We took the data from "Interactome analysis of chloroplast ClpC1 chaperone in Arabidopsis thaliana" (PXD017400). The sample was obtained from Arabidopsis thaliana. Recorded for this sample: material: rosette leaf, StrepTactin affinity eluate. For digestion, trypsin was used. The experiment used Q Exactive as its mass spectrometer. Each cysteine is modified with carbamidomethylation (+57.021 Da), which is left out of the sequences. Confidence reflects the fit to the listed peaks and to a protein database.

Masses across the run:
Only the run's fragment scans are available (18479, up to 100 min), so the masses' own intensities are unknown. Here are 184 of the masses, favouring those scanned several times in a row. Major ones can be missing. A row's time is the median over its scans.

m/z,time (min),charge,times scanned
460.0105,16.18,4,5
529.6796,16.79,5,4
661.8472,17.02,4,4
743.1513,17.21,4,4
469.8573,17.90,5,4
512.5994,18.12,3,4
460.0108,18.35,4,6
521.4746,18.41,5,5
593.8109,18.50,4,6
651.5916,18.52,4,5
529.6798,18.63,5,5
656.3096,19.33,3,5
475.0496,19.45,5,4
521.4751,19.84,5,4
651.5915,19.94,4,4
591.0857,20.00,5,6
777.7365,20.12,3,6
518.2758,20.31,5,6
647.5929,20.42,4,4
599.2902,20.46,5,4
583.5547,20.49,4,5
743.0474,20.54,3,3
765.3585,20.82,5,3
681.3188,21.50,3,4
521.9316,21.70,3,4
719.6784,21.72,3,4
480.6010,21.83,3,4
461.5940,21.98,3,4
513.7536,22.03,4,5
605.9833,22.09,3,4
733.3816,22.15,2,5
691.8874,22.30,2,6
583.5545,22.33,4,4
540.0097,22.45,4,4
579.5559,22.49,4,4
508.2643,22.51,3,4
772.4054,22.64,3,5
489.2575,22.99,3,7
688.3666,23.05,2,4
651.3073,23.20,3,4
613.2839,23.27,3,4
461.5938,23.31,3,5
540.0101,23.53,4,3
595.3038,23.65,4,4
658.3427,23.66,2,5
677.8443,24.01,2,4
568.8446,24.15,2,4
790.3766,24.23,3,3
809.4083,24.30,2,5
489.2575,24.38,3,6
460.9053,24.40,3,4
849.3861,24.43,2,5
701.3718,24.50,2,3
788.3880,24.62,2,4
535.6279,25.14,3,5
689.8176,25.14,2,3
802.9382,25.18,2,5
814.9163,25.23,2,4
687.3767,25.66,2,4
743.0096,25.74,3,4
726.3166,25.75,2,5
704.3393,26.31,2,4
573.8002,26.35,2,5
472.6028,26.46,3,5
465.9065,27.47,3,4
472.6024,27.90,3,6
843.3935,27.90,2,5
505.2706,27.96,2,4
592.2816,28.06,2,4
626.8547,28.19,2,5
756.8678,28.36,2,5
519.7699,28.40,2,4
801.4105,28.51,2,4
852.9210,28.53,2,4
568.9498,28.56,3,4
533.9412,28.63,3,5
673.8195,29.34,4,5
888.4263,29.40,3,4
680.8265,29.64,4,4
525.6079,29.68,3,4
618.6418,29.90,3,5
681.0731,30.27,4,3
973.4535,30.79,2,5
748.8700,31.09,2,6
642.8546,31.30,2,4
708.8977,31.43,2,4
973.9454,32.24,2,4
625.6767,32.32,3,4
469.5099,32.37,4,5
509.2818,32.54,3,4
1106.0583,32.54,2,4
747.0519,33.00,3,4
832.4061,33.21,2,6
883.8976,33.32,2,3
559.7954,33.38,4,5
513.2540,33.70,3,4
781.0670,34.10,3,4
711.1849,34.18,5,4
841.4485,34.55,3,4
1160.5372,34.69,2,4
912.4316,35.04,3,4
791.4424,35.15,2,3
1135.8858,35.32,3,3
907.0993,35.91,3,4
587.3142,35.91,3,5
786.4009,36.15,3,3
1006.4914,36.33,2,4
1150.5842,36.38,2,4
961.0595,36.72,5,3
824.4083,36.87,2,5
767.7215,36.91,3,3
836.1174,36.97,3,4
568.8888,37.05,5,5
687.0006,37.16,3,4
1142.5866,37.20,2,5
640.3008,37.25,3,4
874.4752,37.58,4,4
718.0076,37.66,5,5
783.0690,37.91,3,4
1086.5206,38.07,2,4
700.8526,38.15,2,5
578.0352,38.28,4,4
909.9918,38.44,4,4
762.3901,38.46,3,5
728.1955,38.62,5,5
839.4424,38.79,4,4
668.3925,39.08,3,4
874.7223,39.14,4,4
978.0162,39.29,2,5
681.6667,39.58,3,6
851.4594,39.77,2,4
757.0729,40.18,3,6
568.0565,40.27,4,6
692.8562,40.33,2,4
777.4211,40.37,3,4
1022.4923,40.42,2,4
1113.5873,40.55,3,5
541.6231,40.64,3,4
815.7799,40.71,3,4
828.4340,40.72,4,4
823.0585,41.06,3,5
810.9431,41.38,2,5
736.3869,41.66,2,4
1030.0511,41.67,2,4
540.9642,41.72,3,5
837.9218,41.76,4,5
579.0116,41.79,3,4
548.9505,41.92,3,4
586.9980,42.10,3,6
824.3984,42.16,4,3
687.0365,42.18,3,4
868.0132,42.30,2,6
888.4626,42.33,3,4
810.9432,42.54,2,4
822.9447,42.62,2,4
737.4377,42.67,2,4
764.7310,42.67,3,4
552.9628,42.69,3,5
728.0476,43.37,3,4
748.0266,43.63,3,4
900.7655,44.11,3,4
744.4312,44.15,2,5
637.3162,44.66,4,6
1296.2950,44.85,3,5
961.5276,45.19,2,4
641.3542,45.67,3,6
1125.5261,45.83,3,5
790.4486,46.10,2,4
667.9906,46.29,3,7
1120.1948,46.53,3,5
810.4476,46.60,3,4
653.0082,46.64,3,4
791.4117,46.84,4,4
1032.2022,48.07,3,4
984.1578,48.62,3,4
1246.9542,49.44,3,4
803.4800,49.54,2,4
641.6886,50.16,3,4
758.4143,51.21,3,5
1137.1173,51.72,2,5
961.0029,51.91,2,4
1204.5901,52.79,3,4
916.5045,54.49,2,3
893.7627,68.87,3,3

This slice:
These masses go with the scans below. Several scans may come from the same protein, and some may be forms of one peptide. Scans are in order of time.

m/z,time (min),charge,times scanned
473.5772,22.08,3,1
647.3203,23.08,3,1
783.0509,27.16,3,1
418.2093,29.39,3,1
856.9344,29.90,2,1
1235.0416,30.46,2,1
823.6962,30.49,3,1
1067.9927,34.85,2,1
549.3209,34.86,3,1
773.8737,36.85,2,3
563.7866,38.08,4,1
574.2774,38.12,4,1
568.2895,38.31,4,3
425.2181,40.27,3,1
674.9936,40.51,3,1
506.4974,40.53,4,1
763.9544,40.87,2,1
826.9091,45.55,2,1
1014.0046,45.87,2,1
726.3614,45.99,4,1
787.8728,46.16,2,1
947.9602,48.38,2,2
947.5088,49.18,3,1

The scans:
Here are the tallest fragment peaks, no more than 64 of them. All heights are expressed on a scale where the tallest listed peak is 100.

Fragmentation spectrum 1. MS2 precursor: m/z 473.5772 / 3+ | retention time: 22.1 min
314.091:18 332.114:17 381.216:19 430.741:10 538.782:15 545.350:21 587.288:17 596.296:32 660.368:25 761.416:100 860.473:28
Putative peptide: NLDDTVTDEKLR
Match confidence: near certain
Fragment assignments:
314.091 18 ?
332.114 17 ?
381.216 19 y6++
430.741 10 y7++
538.782 15 y9++
545.350 21 y4
587.288 17 y10-H2O++
596.296 32 y10++
660.368 25 y5
761.416 100 y6
860.473 28 y7

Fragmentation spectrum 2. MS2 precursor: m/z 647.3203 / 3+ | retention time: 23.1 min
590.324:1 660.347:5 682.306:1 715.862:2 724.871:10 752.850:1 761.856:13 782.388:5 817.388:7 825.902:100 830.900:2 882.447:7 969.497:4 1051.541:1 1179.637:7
Putative peptide: AFASTIRELDAAFAADDR
Match confidence: toss-up
Fragment assignments:
590.324 1 ?
660.347 5 ?
682.306 1 ?
715.862 2 ?
724.871 10 ?
752.850 1 ?
761.856 13 ?
782.388 5 y14++
817.388 7 b16-NH3++
825.902 100 b16++
830.900 2 ?
882.447 7 ?
969.497 4 ?
1051.541 1 ?
1179.637 7 ?

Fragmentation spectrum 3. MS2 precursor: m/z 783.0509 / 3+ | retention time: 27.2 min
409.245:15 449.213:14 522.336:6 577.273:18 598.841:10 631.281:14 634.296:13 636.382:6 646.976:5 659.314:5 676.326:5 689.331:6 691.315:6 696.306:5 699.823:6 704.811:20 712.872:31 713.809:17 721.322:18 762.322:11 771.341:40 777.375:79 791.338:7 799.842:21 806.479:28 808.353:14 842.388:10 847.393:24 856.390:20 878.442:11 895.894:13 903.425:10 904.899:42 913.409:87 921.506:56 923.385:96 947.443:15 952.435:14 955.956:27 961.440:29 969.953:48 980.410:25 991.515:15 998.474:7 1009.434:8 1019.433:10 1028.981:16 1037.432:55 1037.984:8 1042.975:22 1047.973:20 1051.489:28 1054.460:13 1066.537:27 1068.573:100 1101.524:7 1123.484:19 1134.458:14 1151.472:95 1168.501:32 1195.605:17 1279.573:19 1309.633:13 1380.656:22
Putative peptide: RYEQGSSDGGNKFDGLNLYVK
Match confidence: near certain
Fragment assignments:
409.245 15 y3
449.213 14 b3
522.336 6 y4
577.273 18 b4
598.841 10 y10++
631.281 14 b12-H2O++
634.296 13 b5
636.382 6 y5
646.976 5 ?
659.314 5 ?
676.326 5 ?
689.331 6 ?
691.315 6 ?
696.306 5 ?
699.823 6 ?
704.811 20 b13-H2O++
712.872 31 y13++
713.809 17 b13++
721.322 18 b6
762.322 11 b14-H2O++
771.341 40 b14++
777.375 79 precursor-NH3+++
791.338 7 b7-NH3
799.842 21 b15++
806.479 28 y7
808.353 14 b7
842.388 10 ?
847.393 24 b16-H2O++
856.390 20 b16++
878.442 11 ?
895.894 13 ?
903.425 10 ?
904.899 42 b17-NH3++
913.409 87 b17++
921.506 56 y8
923.385 96 b8
947.443 15 ?
952.435 14 ?
955.956 27 ?
961.440 29 b18-NH3++
969.953 48 b18++
980.410 25 b9
991.515 15 ?
998.474 7 ?
1009.434 8 a10
1019.433 10 b10-H2O
1028.981 16 ?
1037.432 55 b10
1037.984 8 ?
1042.975 22 b19-NH3++
1047.973 20 ?
1051.489 28 b19++
1054.460 13 ?
1066.537 27 ?
1068.573 100 y9
1101.524 7 ?
1123.484 19 a11
1134.458 14 b11-NH3
1151.472 95 b11
1168.501 32 ?
1195.605 17 ?
1279.573 19 b12
1309.633 13 ?
1380.656 22 ?

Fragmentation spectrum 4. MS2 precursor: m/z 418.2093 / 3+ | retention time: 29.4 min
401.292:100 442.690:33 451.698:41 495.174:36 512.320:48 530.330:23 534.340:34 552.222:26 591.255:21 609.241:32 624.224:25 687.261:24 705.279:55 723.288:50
Putative peptide: DLAVEGNEIIR plus an aluminium ion in place of three protons (+23.958 Da), site not determined
Match confidence: toss-up
Fragment assignments:
401.292 100 y3
442.690 33 ?
451.698 41 ?
495.174 36 ?
512.320 48 y4-H2O
530.330 23 y4
534.340 34 ?
552.222 26 b5
591.255 21 ?
609.241 32 b6
624.224 25 ?
687.261 24 ?
705.279 55 b7-H2O
723.288 50 b7

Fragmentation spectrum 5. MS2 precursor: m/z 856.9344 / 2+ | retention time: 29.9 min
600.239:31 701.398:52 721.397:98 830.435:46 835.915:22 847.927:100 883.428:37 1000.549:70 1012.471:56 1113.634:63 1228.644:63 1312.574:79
Putative peptide: [Formyl]-NEGRDLAVEGNEIIR
Match confidence: very likely
Fragment assignments:
600.239 31 b5
701.398 52 y6
721.397 98 y13++
830.435 46 y7
835.915 22 ?
847.927 100 precursor-H2O++
883.428 37 b8
1000.549 70 y9
1012.471 56 b9
1113.634 63 y10
1228.644 63 y11
1312.574 79 b12

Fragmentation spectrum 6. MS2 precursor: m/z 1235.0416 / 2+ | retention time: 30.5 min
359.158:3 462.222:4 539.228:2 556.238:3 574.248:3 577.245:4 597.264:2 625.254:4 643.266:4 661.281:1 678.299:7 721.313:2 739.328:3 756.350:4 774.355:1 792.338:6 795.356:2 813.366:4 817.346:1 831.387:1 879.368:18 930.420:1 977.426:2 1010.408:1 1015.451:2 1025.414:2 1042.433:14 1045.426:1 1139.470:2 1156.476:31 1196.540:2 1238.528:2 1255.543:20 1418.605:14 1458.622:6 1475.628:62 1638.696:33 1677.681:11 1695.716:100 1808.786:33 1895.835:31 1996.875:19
Putative peptide: DAATNTSLGYGYVNYSNTDDAEK
Match confidence: near certain
Fragment assignments:
359.158 3 b4
462.222 4 y4
539.228 2 ?
556.238 3 b6-H2O
574.248 3 b6
577.245 4 y5
597.264 2 ?
625.254 4 ?
643.266 4 b7-H2O
661.281 1 b7
678.299 7 y6
721.313 2 ?
739.328 3 ?
756.350 4 b8-H2O
774.355 1 b8
792.338 6 y7
795.356 2 ?
813.366 4 b9-H2O
817.346 1 ?
831.387 1 b9
879.368 18 y8
930.420 1 ?
977.426 2 b10-NH3
1010.408 1 ?
1015.451 2 ?
1025.414 2 y9-NH3
1042.433 14 y9
1045.426 1 ?
1139.470 2 ?
1156.476 31 y10
1196.540 2 b12-H2O
1238.528 2 y11-NH3
1255.543 20 y11
1418.605 14 y12
1458.622 6 y13-NH3
1475.628 62 y13
1638.696 33 y14
1677.681 11 y15-H2O
1695.716 100 y15
1808.786 33 y16
1895.835 31 y17
1996.875 19 y18

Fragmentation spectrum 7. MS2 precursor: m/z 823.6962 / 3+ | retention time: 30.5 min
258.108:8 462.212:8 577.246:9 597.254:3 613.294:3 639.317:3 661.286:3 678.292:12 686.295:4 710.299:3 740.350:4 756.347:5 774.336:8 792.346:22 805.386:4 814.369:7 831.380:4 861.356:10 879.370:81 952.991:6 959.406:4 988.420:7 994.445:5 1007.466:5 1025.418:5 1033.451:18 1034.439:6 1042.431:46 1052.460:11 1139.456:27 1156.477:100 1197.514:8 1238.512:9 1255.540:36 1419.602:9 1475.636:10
Same neutral mass as scan 6, at another charge and at about the same time. Shared peaks include scan 6's y5, y6, y7, y8, y9, y10, y11 and y13.
Putative peptide: DAATNTSLGYGYVNYSNTDDAEK
Match confidence: near certain
Fragment assignments:
258.108 8 b3
462.212 8 ?
577.246 9 y5
597.254 3 ?
613.294 3 ?
639.317 3 ?
661.286 3 b7
678.292 12 y6
686.295 4 ?
710.299 3 ?
740.350 4 ?
756.347 5 b8-H2O
774.336 8 y7-H2O
792.346 22 y7
805.386 4 ?
814.369 7 ?
831.380 4 b9
861.356 10 y8-H2O
879.370 81 y8
952.991 6 ?
959.406 4 ?
988.420 7 ?
994.445 5 b10
1007.466 5 ?
1025.418 5 y9-NH3
1033.451 18 b11-H2O
1034.439 6 b11-NH3
1042.431 46 y9
1052.460 11 ?
1139.456 27 y10-NH3
1156.477 100 y10
1197.514 8 b12-NH3
1238.512 9 y11-NH3
1255.540 36 y11
1419.602 9 ?
1475.636 10 y13

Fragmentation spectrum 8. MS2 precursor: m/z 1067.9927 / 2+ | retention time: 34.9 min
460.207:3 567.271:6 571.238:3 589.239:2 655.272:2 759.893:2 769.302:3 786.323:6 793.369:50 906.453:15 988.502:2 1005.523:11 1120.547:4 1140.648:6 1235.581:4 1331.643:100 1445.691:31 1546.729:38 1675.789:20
Putative peptide: TSGDVETNPNDVLPEGFMGR
Match confidence: very likely
Fragment assignments:
460.207 3 b5
567.271 6 y5
571.238 3 b6-H2O
589.239 2 ?
655.272 2 ?
759.893 2 ?
769.302 3 ?
786.323 6 b8-H2O
793.369 50 y7
906.453 15 y8
988.502 2 y9-NH3
1005.523 11 y9
1120.547 4 y10
1140.648 6 ?
1235.581 4 ?
1331.643 100 y12
1445.691 31 y13
1546.729 38 y14
1675.789 20 y15

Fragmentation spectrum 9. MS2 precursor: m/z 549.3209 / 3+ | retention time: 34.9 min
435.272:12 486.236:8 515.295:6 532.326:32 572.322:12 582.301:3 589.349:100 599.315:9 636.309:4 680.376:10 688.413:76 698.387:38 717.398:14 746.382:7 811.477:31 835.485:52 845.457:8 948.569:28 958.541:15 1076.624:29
Putative peptide: VLNDKQIFVGPFLR
Match confidence: near certain
Fragment assignments:
435.272 12 y3
486.236 8 ?
515.295 6 y4-NH3
532.326 32 y4
572.322 12 y5-NH3
582.301 3 ?
589.349 100 y5
599.315 9 ?
636.309 4 ?
680.376 10 b6-H2O
688.413 76 y6
698.387 38 b6
717.398 14 y12++
746.382 7 ?
811.477 31 b7
835.485 52 y7
845.457 8 ?
948.569 28 y8
958.541 15 b8
1076.624 29 y9

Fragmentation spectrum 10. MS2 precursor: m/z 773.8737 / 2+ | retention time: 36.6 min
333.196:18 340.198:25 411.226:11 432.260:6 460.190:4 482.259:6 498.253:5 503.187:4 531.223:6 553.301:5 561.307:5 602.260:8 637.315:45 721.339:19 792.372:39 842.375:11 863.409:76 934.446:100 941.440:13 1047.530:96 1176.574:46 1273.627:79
Putative peptide: WSPELAAACEVWK
Match confidence: near certain
Fragment assignments:
333.196 18 y2
340.198 25 ?
411.226 11 int PELA
432.260 6 y3
460.190 4 int ACEV
482.259 6 int PELAA
498.253 5 ?
503.187 4 ?
531.223 6 ?
553.301 5 int PELAAA
561.307 5 y4
602.260 8 ?
637.315 45 y11++
721.339 19 y5
792.372 39 y6
842.375 11 ?
863.409 76 y7
934.446 100 y8
941.440 13 ?
1047.530 96 y9
1176.574 46 y10
1273.627 79 y11

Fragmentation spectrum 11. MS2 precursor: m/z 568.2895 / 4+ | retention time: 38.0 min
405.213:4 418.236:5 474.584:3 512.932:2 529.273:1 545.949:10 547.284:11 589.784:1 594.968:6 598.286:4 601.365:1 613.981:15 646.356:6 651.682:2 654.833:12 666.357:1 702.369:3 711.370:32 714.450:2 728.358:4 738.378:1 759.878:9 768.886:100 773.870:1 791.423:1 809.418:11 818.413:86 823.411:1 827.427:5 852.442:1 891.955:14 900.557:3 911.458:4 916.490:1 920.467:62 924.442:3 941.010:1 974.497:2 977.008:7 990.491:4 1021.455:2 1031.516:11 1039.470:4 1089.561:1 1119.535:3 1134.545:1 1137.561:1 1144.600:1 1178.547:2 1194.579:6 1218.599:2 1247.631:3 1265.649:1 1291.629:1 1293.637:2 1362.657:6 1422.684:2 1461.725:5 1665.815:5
Putative peptide: ESTLGFVDLLRDDYVEKDR
Match confidence: near certain
Fragment assignments:
405.213 4 y6++
418.236 5 y3
474.584 3 y11+++
512.932 2 y12+++
529.273 1 y4-H2O
545.949 10 y13+++
547.284 11 y4
589.784 1 y9-NH3++
594.968 6 y14+++
598.286 4 y9++
601.365 1 ?
613.981 15 y15+++
646.356 6 y5
651.682 2 y16+++
654.833 12 y10++
666.357 1 ?
702.369 3 y11-H2O++
711.370 32 y11++
714.450 2 ?
728.358 4 ?
738.378 1 ?
759.878 9 y12-H2O++
768.886 100 y12++
773.870 1 ?
791.423 1 ?
809.418 11 y6
818.413 86 y13++
823.411 1 ?
827.427 5 ?
852.442 1 ?
891.955 14 y14++
900.557 3 ?
911.458 4 y15-H2O++
916.490 1 ?
920.467 62 y15++
924.442 3 y7
941.010 1 ?
974.497 2 ?
977.008 7 y16++
990.491 4 ?
1021.455 2 y8-H2O
1031.516 11 ?
1039.470 4 y8
1089.561 1 ?
1119.535 3 ?
1134.545 1 ?
1137.561 1 ?
1144.600 1 ?
1178.547 2 y9-NH3
1194.579 6 ?
1218.599 2 ?
1247.631 3 ?
1265.649 1 ?
1291.629 1 y10-NH3
1293.637 2 ?
1362.657 6 ?
1422.684 2 ?
1461.725 5 b13
1665.815 5 ?

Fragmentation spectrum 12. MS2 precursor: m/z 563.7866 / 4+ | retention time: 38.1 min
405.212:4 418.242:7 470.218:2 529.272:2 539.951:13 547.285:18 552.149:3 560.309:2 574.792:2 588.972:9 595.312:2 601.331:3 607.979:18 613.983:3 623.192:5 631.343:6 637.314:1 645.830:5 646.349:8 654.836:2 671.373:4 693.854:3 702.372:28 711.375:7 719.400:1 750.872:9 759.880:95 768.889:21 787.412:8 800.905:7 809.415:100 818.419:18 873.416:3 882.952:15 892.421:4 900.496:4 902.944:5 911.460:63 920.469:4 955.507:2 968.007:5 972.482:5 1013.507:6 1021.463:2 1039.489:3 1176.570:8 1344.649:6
Putative peptide: ESTLGFVDLLRD[Dehydrated]DYVEKDR
Match confidence: long shot
Alternative assignments: ESTLGFVDLLRDD[Dehydrated]YVEKDR (long shot); ESTLGFVD[Dehydrated]LLRDDYVEKDR (long shot)
The fragments leave the site open.
Fragment assignments (best match):
405.212 4 y6++
418.242 7 y3
470.218 2 b5-H2O
529.272 2 y4-H2O
539.951 13 y13+++
547.285 18 y4
552.149 3 ?
560.309 2 ?
574.792 2 ?
588.972 9 y14+++
595.312 2 ?
601.331 3 ?
607.979 18 y15+++
613.983 3 ?
623.192 5 ?
631.343 6 ?
637.314 1 y10-NH3++
645.830 5 y10++
646.349 8 y5
654.836 2 ?
671.373 4 ?
693.854 3 y11-NH3++
702.372 28 y11++
711.375 7 ?
719.400 1 ?
750.872 9 y12-H2O++
759.880 95 y12++
768.889 21 ?
787.412 8 ?
800.905 7 y13-NH3++
809.415 100 y6
818.419 18 ?
873.416 3 ?
882.952 15 y14++
892.421 4 ?
900.496 4 ?
902.944 5 y15-NH3++
911.460 63 y15++
920.469 4 ?
955.507 2 ?
968.007 5 y16++
972.482 5 ?
1013.507 6 ?
1021.463 2 y8
1039.489 3 b18++
1176.570 8 ?
1344.649 6 ?

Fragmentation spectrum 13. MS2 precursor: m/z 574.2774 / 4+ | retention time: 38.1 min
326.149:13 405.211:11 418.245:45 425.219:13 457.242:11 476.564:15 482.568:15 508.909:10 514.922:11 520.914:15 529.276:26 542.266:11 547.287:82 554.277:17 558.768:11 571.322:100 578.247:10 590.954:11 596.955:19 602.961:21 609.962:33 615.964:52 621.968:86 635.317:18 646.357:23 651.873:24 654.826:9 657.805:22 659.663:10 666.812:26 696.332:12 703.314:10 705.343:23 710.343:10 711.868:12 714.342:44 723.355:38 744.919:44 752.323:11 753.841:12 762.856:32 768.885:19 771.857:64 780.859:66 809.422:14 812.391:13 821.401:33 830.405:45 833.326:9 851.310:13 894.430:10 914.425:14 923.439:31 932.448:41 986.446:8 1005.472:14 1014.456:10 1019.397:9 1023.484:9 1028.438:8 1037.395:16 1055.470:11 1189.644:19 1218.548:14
Relative to scan 11, the neutral mass is about 23.95 Da heavier. The peaks in common include scan 11's y3, y4, y5, y6 and y6++. Shifted by that mass, divided by the ion's charge: scan 11's y10++ to 666.812, y11++ to 723.355, y11+++ to 482.568, y12++ to 780.859, y12+++ to 520.914.
Putative peptide: ESTLGFVDLLRDDYVEKDR and an aluminium ion in place of three protons (+23.958 Da), position not fixed by the fragments
Match confidence: very likely
Fragment assignments:
326.149 13 ?
405.211 11 y6++
418.245 45 y3
425.219 13 ?
457.242 11 ?
476.564 15 ?
482.568 15 y11+++
508.909 10 ?
514.922 11 ?
520.914 15 y12+++
529.276 26 y4-H2O
542.266 11 ?
547.287 82 y4
554.277 17 ?
558.768 11 ?
571.322 100 ?
578.247 10 ?
590.954 11 ?
596.955 19 ?
602.961 21 y14+++
609.962 33 ?
615.964 52 ?
621.968 86 y15+++
635.317 18 ?
646.357 23 y5
651.873 24 ?
654.826 9 ?
657.805 22 y10-H2O++
659.663 10 y16+++
666.812 26 y10++
696.332 12 ?
703.314 10 ?
705.343 23 ?
710.343 10 ?
711.868 12 ?
714.342 44 y11-H2O++
723.355 38 y11++
744.919 44 ?
752.323 11 ?
753.841 12 ?
762.856 32 ?
768.885 19 ?
771.857 64 y12-H2O++
780.859 66 y12++
809.422 14 y6
812.391 13 ?
821.401 33 y13-H2O++
830.405 45 y13++
833.326 9 ?
851.310 13 ?
894.430 10 ?
914.425 14 ?
923.439 31 y15-H2O++
932.448 41 y15++
986.446 8 ?
1005.472 14 ?
1014.456 10 ?
1019.397 9 ?
1023.484 9 ?
1028.438 8 ?
1037.395 16 ?
1055.470 11 ?
1189.644 19 ?
1218.548 14 ?

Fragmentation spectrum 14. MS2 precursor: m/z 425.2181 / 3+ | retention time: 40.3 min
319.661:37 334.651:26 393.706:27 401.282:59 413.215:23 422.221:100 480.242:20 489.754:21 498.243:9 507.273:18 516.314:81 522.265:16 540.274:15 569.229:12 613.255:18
Putative peptide: ESTLGFVDLLR + an aluminium ion in place of three protons (+23.958 Da) (site open)
Match confidence: toss-up
Fragment assignments:
319.661 37 ?
334.651 26 ?
393.706 27 y6++
401.282 59 y3
413.215 23 y7-H2O++
422.221 100 y7++
480.242 20 ?
489.754 21 ?
498.243 9 ?
507.273 18 ?
516.314 81 ?
522.265 16 y4-H2O
540.274 15 y4
569.229 12 ?
613.255 18 ?

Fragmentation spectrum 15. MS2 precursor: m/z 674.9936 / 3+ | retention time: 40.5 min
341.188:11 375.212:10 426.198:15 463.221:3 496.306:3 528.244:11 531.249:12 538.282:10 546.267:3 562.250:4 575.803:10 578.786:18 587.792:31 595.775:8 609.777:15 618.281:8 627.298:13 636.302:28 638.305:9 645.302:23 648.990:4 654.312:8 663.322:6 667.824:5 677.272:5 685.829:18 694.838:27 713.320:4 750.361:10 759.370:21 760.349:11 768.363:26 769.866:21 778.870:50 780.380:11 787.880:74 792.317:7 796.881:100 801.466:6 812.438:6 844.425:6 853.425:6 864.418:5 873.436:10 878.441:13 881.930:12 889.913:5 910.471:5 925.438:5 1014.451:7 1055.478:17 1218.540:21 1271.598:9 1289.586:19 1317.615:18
Against scan 13, the neutral mass is about 271.12 Da lighter. Shifted by that mass, divided by the ion's charge: scan 13's y10++ to 531.249 (y8++ here), y11++ to 587.792 (y9++ here), y12++ to 645.302 (y10++ here), y13++ to 694.838 (y11++ here), y15++ to 796.881 (y13++ here).
Putative peptide: ESTLGFVDLLRDDYVEK and an aluminium ion in place of three protons (+23.958 Da), position not fixed by the fragments
Match confidence: very likely
Fragment assignments:
341.188 11 ?
375.212 10 ?
426.198 15 ?
463.221 3 ?
496.306 3 ?
528.244 11 ?
531.249 12 y8++
538.282 10 y4
546.267 3 ?
562.250 4 ?
575.803 10 ?
578.786 18 y9-H2O++
587.792 31 y9++
595.775 8 ?
609.777 15 ?
618.281 8 ?
627.298 13 ?
636.302 28 y10-H2O++
638.305 9 ?
645.302 23 y10++
648.990 4 ?
654.312 8 ?
663.322 6 ?
667.824 5 ?
677.272 5 y5
685.829 18 y11-H2O++
694.838 27 y11++
713.320 4 ?
750.361 10 ?
759.370 21 y12-H2O++
760.349 11 ?
768.363 26 y12++
769.866 21 ?
778.870 50 ?
780.380 11 ?
787.880 74 y13-H2O++
792.317 7 ?
796.881 100 y13++
801.466 6 ?
812.438 6 ?
844.425 6 y14-H2O++
853.425 6 y14++
864.418 5 ?
873.436 10 ?
878.441 13 ?
881.930 12 ?
889.913 5 ?
910.471 5 ?
925.438 5 ?
1014.451 7 ?
1055.478 17 ?
1218.540 21 ?
1271.598 9 y10-H2O
1289.586 19 y10
1317.615 18 ?

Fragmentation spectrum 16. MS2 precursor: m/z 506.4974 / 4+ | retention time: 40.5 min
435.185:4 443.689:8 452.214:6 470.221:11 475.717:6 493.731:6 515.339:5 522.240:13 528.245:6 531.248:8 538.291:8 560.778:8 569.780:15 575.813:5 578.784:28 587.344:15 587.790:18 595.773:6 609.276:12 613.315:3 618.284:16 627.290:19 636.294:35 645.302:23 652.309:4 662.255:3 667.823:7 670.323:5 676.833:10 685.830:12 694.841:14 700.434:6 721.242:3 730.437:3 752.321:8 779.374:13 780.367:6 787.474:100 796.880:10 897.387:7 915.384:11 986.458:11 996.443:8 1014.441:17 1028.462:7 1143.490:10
Putative peptide: ESTLGFVDLLRDDYVEK with an aluminium ion in place of three protons (+23.958 Da); the site is not settled
Match confidence: toss-up
Fragment assignments:
435.185 4 ?
443.689 8 ?
452.214 6 ?
470.221 11 b5-H2O
475.717 6 ?
493.731 6 ?
515.339 5 ?
522.240 13 y8-H2O++
528.245 6 ?
531.248 8 y8++
538.291 8 y4
560.778 8 ?
569.780 15 ?
575.813 5 ?
578.784 28 y9-H2O++
587.344 15 ?
587.790 18 y9++
595.773 6 ?
609.276 12 ?
613.315 3 ?
618.284 16 ?
627.290 19 ?
636.294 35 y5-NH3
645.302 23 y10++
652.309 4 ?
662.255 3 ?
667.823 7 ?
670.323 5 ?
676.833 10 b12-H2O++
685.830 12 b12++
694.841 14 y11++
700.434 6 ?
721.242 3 ?
730.437 3 ?
752.321 8 ?
779.374 13 ?
780.367 6 ?
787.474 100 ?
796.880 10 y13++
897.387 7 ?
915.384 11 ?
986.458 11 ?
996.443 8 ?
1014.441 17 ?
1028.462 7 ?
1143.490 10 ?

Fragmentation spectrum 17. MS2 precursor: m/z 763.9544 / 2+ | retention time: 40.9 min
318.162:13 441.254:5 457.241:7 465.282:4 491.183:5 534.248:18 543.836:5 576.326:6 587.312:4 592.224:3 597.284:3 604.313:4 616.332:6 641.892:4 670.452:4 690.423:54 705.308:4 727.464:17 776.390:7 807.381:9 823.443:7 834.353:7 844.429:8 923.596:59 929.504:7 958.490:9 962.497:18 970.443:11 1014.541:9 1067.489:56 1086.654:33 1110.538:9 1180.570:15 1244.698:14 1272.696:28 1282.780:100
Putative peptide: FPPVYPVGPILSLK
Match confidence: very likely
Fragment assignments:
318.162 13 ?
441.254 5 b4
457.241 7 ?
465.282 4 ?
491.183 5 ?
534.248 18 ?
543.836 5 y10++
576.326 6 ?
587.312 4 ?
592.224 3 ?
597.284 3 ?
604.313 4 b5
616.332 6 ?
641.892 4 y12++
670.452 4 y6
690.423 54 y13++
705.308 4 ?
727.464 17 y7
776.390 7 ?
807.381 9 ?
823.443 7 ?
834.353 7 ?
844.429 8 ?
923.596 59 y9
929.504 7 ?
958.490 9 ?
962.497 18 ?
970.443 11 ?
1014.541 9 ?
1067.489 56 ?
1086.654 33 y10
1110.538 9 ?
1180.570 15 ?
1244.698 14 ?
1272.696 28 ?
1282.780 100 y12

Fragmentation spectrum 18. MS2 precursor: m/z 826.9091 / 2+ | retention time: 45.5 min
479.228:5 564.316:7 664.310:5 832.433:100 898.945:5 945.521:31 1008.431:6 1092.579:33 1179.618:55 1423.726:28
Putative peptide: NDPFSFLPQGFLDR
Match confidence: very likely
Fragment assignments:
479.228 5 int PFSF
564.316 7 ?
664.310 5 ?
832.433 100 y7
898.945 5 ?
945.521 31 y8
1008.431 6 ?
1092.579 33 y9
1179.618 55 y10
1423.726 28 y12

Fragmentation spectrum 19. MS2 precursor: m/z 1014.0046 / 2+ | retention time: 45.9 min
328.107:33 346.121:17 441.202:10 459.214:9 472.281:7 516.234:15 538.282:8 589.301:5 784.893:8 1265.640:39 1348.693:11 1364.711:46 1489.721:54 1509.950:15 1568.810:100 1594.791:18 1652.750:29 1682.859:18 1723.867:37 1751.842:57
Putative peptide: [Formyl]-ESTLGFVDLLRDDYVEK
Match confidence: toss-up
Alternative assignments: ES[Formyl]TLGFVDLLRDDYVEK (long shot); EST[Formyl]LGFVDLLRDDYVEK (long shot)
The fragments leave the site open.
Fragment assignments (best match):
328.107 33 ?
346.121 17 b3
441.202 10 b4-H2O
459.214 9 b4
472.281 7 ?
516.234 15 b5
538.282 8 y4
589.301 5 ?
784.893 8 y13++
1265.640 39 y10
1348.693 11 ?
1364.711 46 y11
1489.721 54 b13
1509.950 15 ?
1568.810 100 y13
1594.791 18 ?
1652.750 29 b14
1682.859 18 ?
1723.867 37 a15
1751.842 57 b15

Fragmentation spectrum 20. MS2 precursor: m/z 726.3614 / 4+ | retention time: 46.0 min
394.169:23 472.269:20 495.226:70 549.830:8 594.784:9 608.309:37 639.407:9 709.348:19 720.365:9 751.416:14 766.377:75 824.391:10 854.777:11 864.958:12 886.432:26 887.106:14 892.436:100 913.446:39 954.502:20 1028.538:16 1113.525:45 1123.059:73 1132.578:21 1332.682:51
Putative peptide: NLDDTVTDEKLRELFAEFGTITSCK
Match confidence: very likely
Fragment assignments:
394.169 23 y3
472.269 20 ?
495.226 70 y4
549.830 8 ?
594.784 9 ?
608.309 37 y5
639.407 9 ?
709.348 19 y6
720.365 9 ?
751.416 14 ?
766.377 75 y7
824.391 10 ?
854.777 11 ?
864.958 12 ?
886.432 26 ?
887.106 14 ?
892.436 100 y23+++
913.446 39 y8
954.502 20 ?
1028.538 16 ?
1113.525 45 y10
1123.059 73 y19++
1132.578 21 ?
1332.682 51 ?

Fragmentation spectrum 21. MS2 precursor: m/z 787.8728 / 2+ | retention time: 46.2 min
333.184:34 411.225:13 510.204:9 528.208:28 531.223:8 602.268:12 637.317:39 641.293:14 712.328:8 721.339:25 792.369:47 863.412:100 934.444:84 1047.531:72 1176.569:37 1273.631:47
Compared with scan 10, the neutral mass is about 28.00 Da heavier. Shared peaks include that scan's y5, y6, y7, y8, y9, y10, y11 and y11++.
Putative peptide: [Formyl]-WSPELAAACEVWK
Match confidence: toss-up
Alternative assignments: WS[Formyl]PELAAACEVWK (long shot)
The fragments leave the site open.
Fragment assignments (best match):
333.184 34 ?
411.225 13 int PELA
510.204 9 b4-H2O
528.208 28 b4
531.223 8 ?
602.268 12 ?
637.317 39 y11++
641.293 14 b5
712.328 8 b6
721.339 25 y5
792.369 47 y6
863.412 100 y7
934.444 84 y8
1047.531 72 y9
1176.569 37 y10
1273.631 47 y11

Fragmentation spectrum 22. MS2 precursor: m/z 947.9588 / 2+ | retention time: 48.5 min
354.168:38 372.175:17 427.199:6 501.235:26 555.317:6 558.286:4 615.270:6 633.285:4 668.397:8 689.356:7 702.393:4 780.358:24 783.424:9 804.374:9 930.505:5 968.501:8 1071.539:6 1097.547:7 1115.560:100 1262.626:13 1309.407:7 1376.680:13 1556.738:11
Putative peptide: [Formyl]-EITFNFPTIDKLDGQE
Match confidence: toss-up
Fragment assignments:
354.168 38 b3-H2O
372.175 17 b3
427.199 6 ?
501.235 26 b4-H2O
555.317 6 int PTIDK
558.286 4 y10++
615.270 6 b5-H2O
633.285 4 b5
668.397 8 int PTIDKL
689.356 7 y6
702.393 4 ?
780.358 24 b6
783.424 9 ?
804.374 9 y7
930.505 5 ?
968.501 8 ?
1071.539 6 ?
1097.547 7 y10-H2O
1115.560 100 y10
1262.626 13 y11
1309.407 7 ?
1376.680 13 y12
1556.738 11 ?

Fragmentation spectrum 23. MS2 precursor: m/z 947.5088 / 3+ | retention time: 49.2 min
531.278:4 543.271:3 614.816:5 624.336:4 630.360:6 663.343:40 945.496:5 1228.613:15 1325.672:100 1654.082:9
Putative peptide: SVLNSLPSSIASVFLPPADLSDVPSTAR
Match confidence: toss-up
Fragment assignments:
531.278 4 y5
543.271 3 ?
614.816 5 y12++
624.336 4 ?
630.360 6 y6
663.343 40 y13++
945.496 5 y9
1228.613 15 y12
1325.672 100 y13
1654.082 9 ?

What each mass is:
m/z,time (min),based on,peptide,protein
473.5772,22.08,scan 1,NLDDTVTDEKLR,PAB4
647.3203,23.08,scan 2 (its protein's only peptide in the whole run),AFASTIRELDAAFAADDR (uncertain),"SMG7L, if the peptide is right (rests on one peptide)"
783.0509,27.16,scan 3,RYEQGSSDGGNKFDGLNLYVK,PAB4
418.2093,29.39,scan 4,"DLAVEGNEIIR plus an aluminium ion in place of three protons (+23.958 Da), site not determined (only a guess)","rbcL, if the peptide is right"
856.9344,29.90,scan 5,[Formyl]-NEGRDLAVEGNEIIR,rbcL
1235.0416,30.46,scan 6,DAATNTSLGYGYVNYSNTDDAEK,PAB4
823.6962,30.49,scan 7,DAATNTSLGYGYVNYSNTDDAEK,PAB4
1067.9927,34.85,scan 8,TSGDVETNPNDVLPEGFMGR,UGT71C4
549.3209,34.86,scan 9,VLNDKQIFVGPFLR,PAB4
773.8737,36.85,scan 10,WSPELAAACEVWK,rbcL
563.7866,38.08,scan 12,ESTLGFVDLLRD[Dehydrated]DYVEKDR (only a guess),"rbcL, if the peptide is right"
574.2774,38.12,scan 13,ESTLGFVDLLRDDYVEKDR with an aluminium ion in place of three protons (+23.958 Da); the site is not settled,rbcL
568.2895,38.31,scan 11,ESTLGFVDLLRDDYVEKDR,rbcL
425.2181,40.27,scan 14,ESTLGFVDLLR + an aluminium ion in place of three protons (+23.958 Da) (site open) (only a guess),"rbcL, if the peptide is right"
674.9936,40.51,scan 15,"ESTLGFVDLLRDDYVEK and an aluminium ion in place of three protons (+23.958 Da), position not fixed by the fragments",rbcL
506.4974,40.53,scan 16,"ESTLGFVDLLRDDYVEK plus an aluminium ion in place of three protons (+23.958 Da), site not determined (only a guess)","rbcL, if the peptide is right"
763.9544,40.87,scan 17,FPPVYPVGPILSLK,UGT71C4
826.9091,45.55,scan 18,NDPFSFLPQGFLDR,UGT72B3
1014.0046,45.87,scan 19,[Formyl]-ESTLGFVDLLRDDYVEK (site uncertain),rbcL
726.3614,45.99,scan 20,NLDDTVTDEKLRELFAEFGTITSCK,PAB4
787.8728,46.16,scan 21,[Formyl]-WSPELAAACEVWK (site uncertain),rbcL
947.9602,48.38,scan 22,[Formyl]-EITFNFPTIDKLDGQE (only a guess),"rbcL, if the peptide is right"
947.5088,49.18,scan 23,SVLNSLPSSIASVFLPPADLSDVPSTAR (uncertain),"UGT72B3 (or a close relative), if the peptide is right"

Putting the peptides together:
- Scans 1, 3, 6, 7, 9 and 20: 5 peptides of Polyadenylate-binding protein 4 (PAB4, O22173). These scans cover residues 80-102, 198-211 and 313-358 of its 662 residues.
- Scans 5, 10, 11, 13, 15, 19 and 21: 4 peptides of Ribulose bisphosphate carboxylase large chain (rbcL, O03042). These scans cover residues 340-358, 432-446 and 451-463 of its 479 residues. Scans 4, 12, 14, 16 and 22 may belong here too.
- Scans 8 and 17: 2 peptides of Flavonol 3-O-glucosyltransferase UGT71C4 (UGT71C4, Q9LML6). These scans cover residues 244-257 and 320-339 of its 479 residues.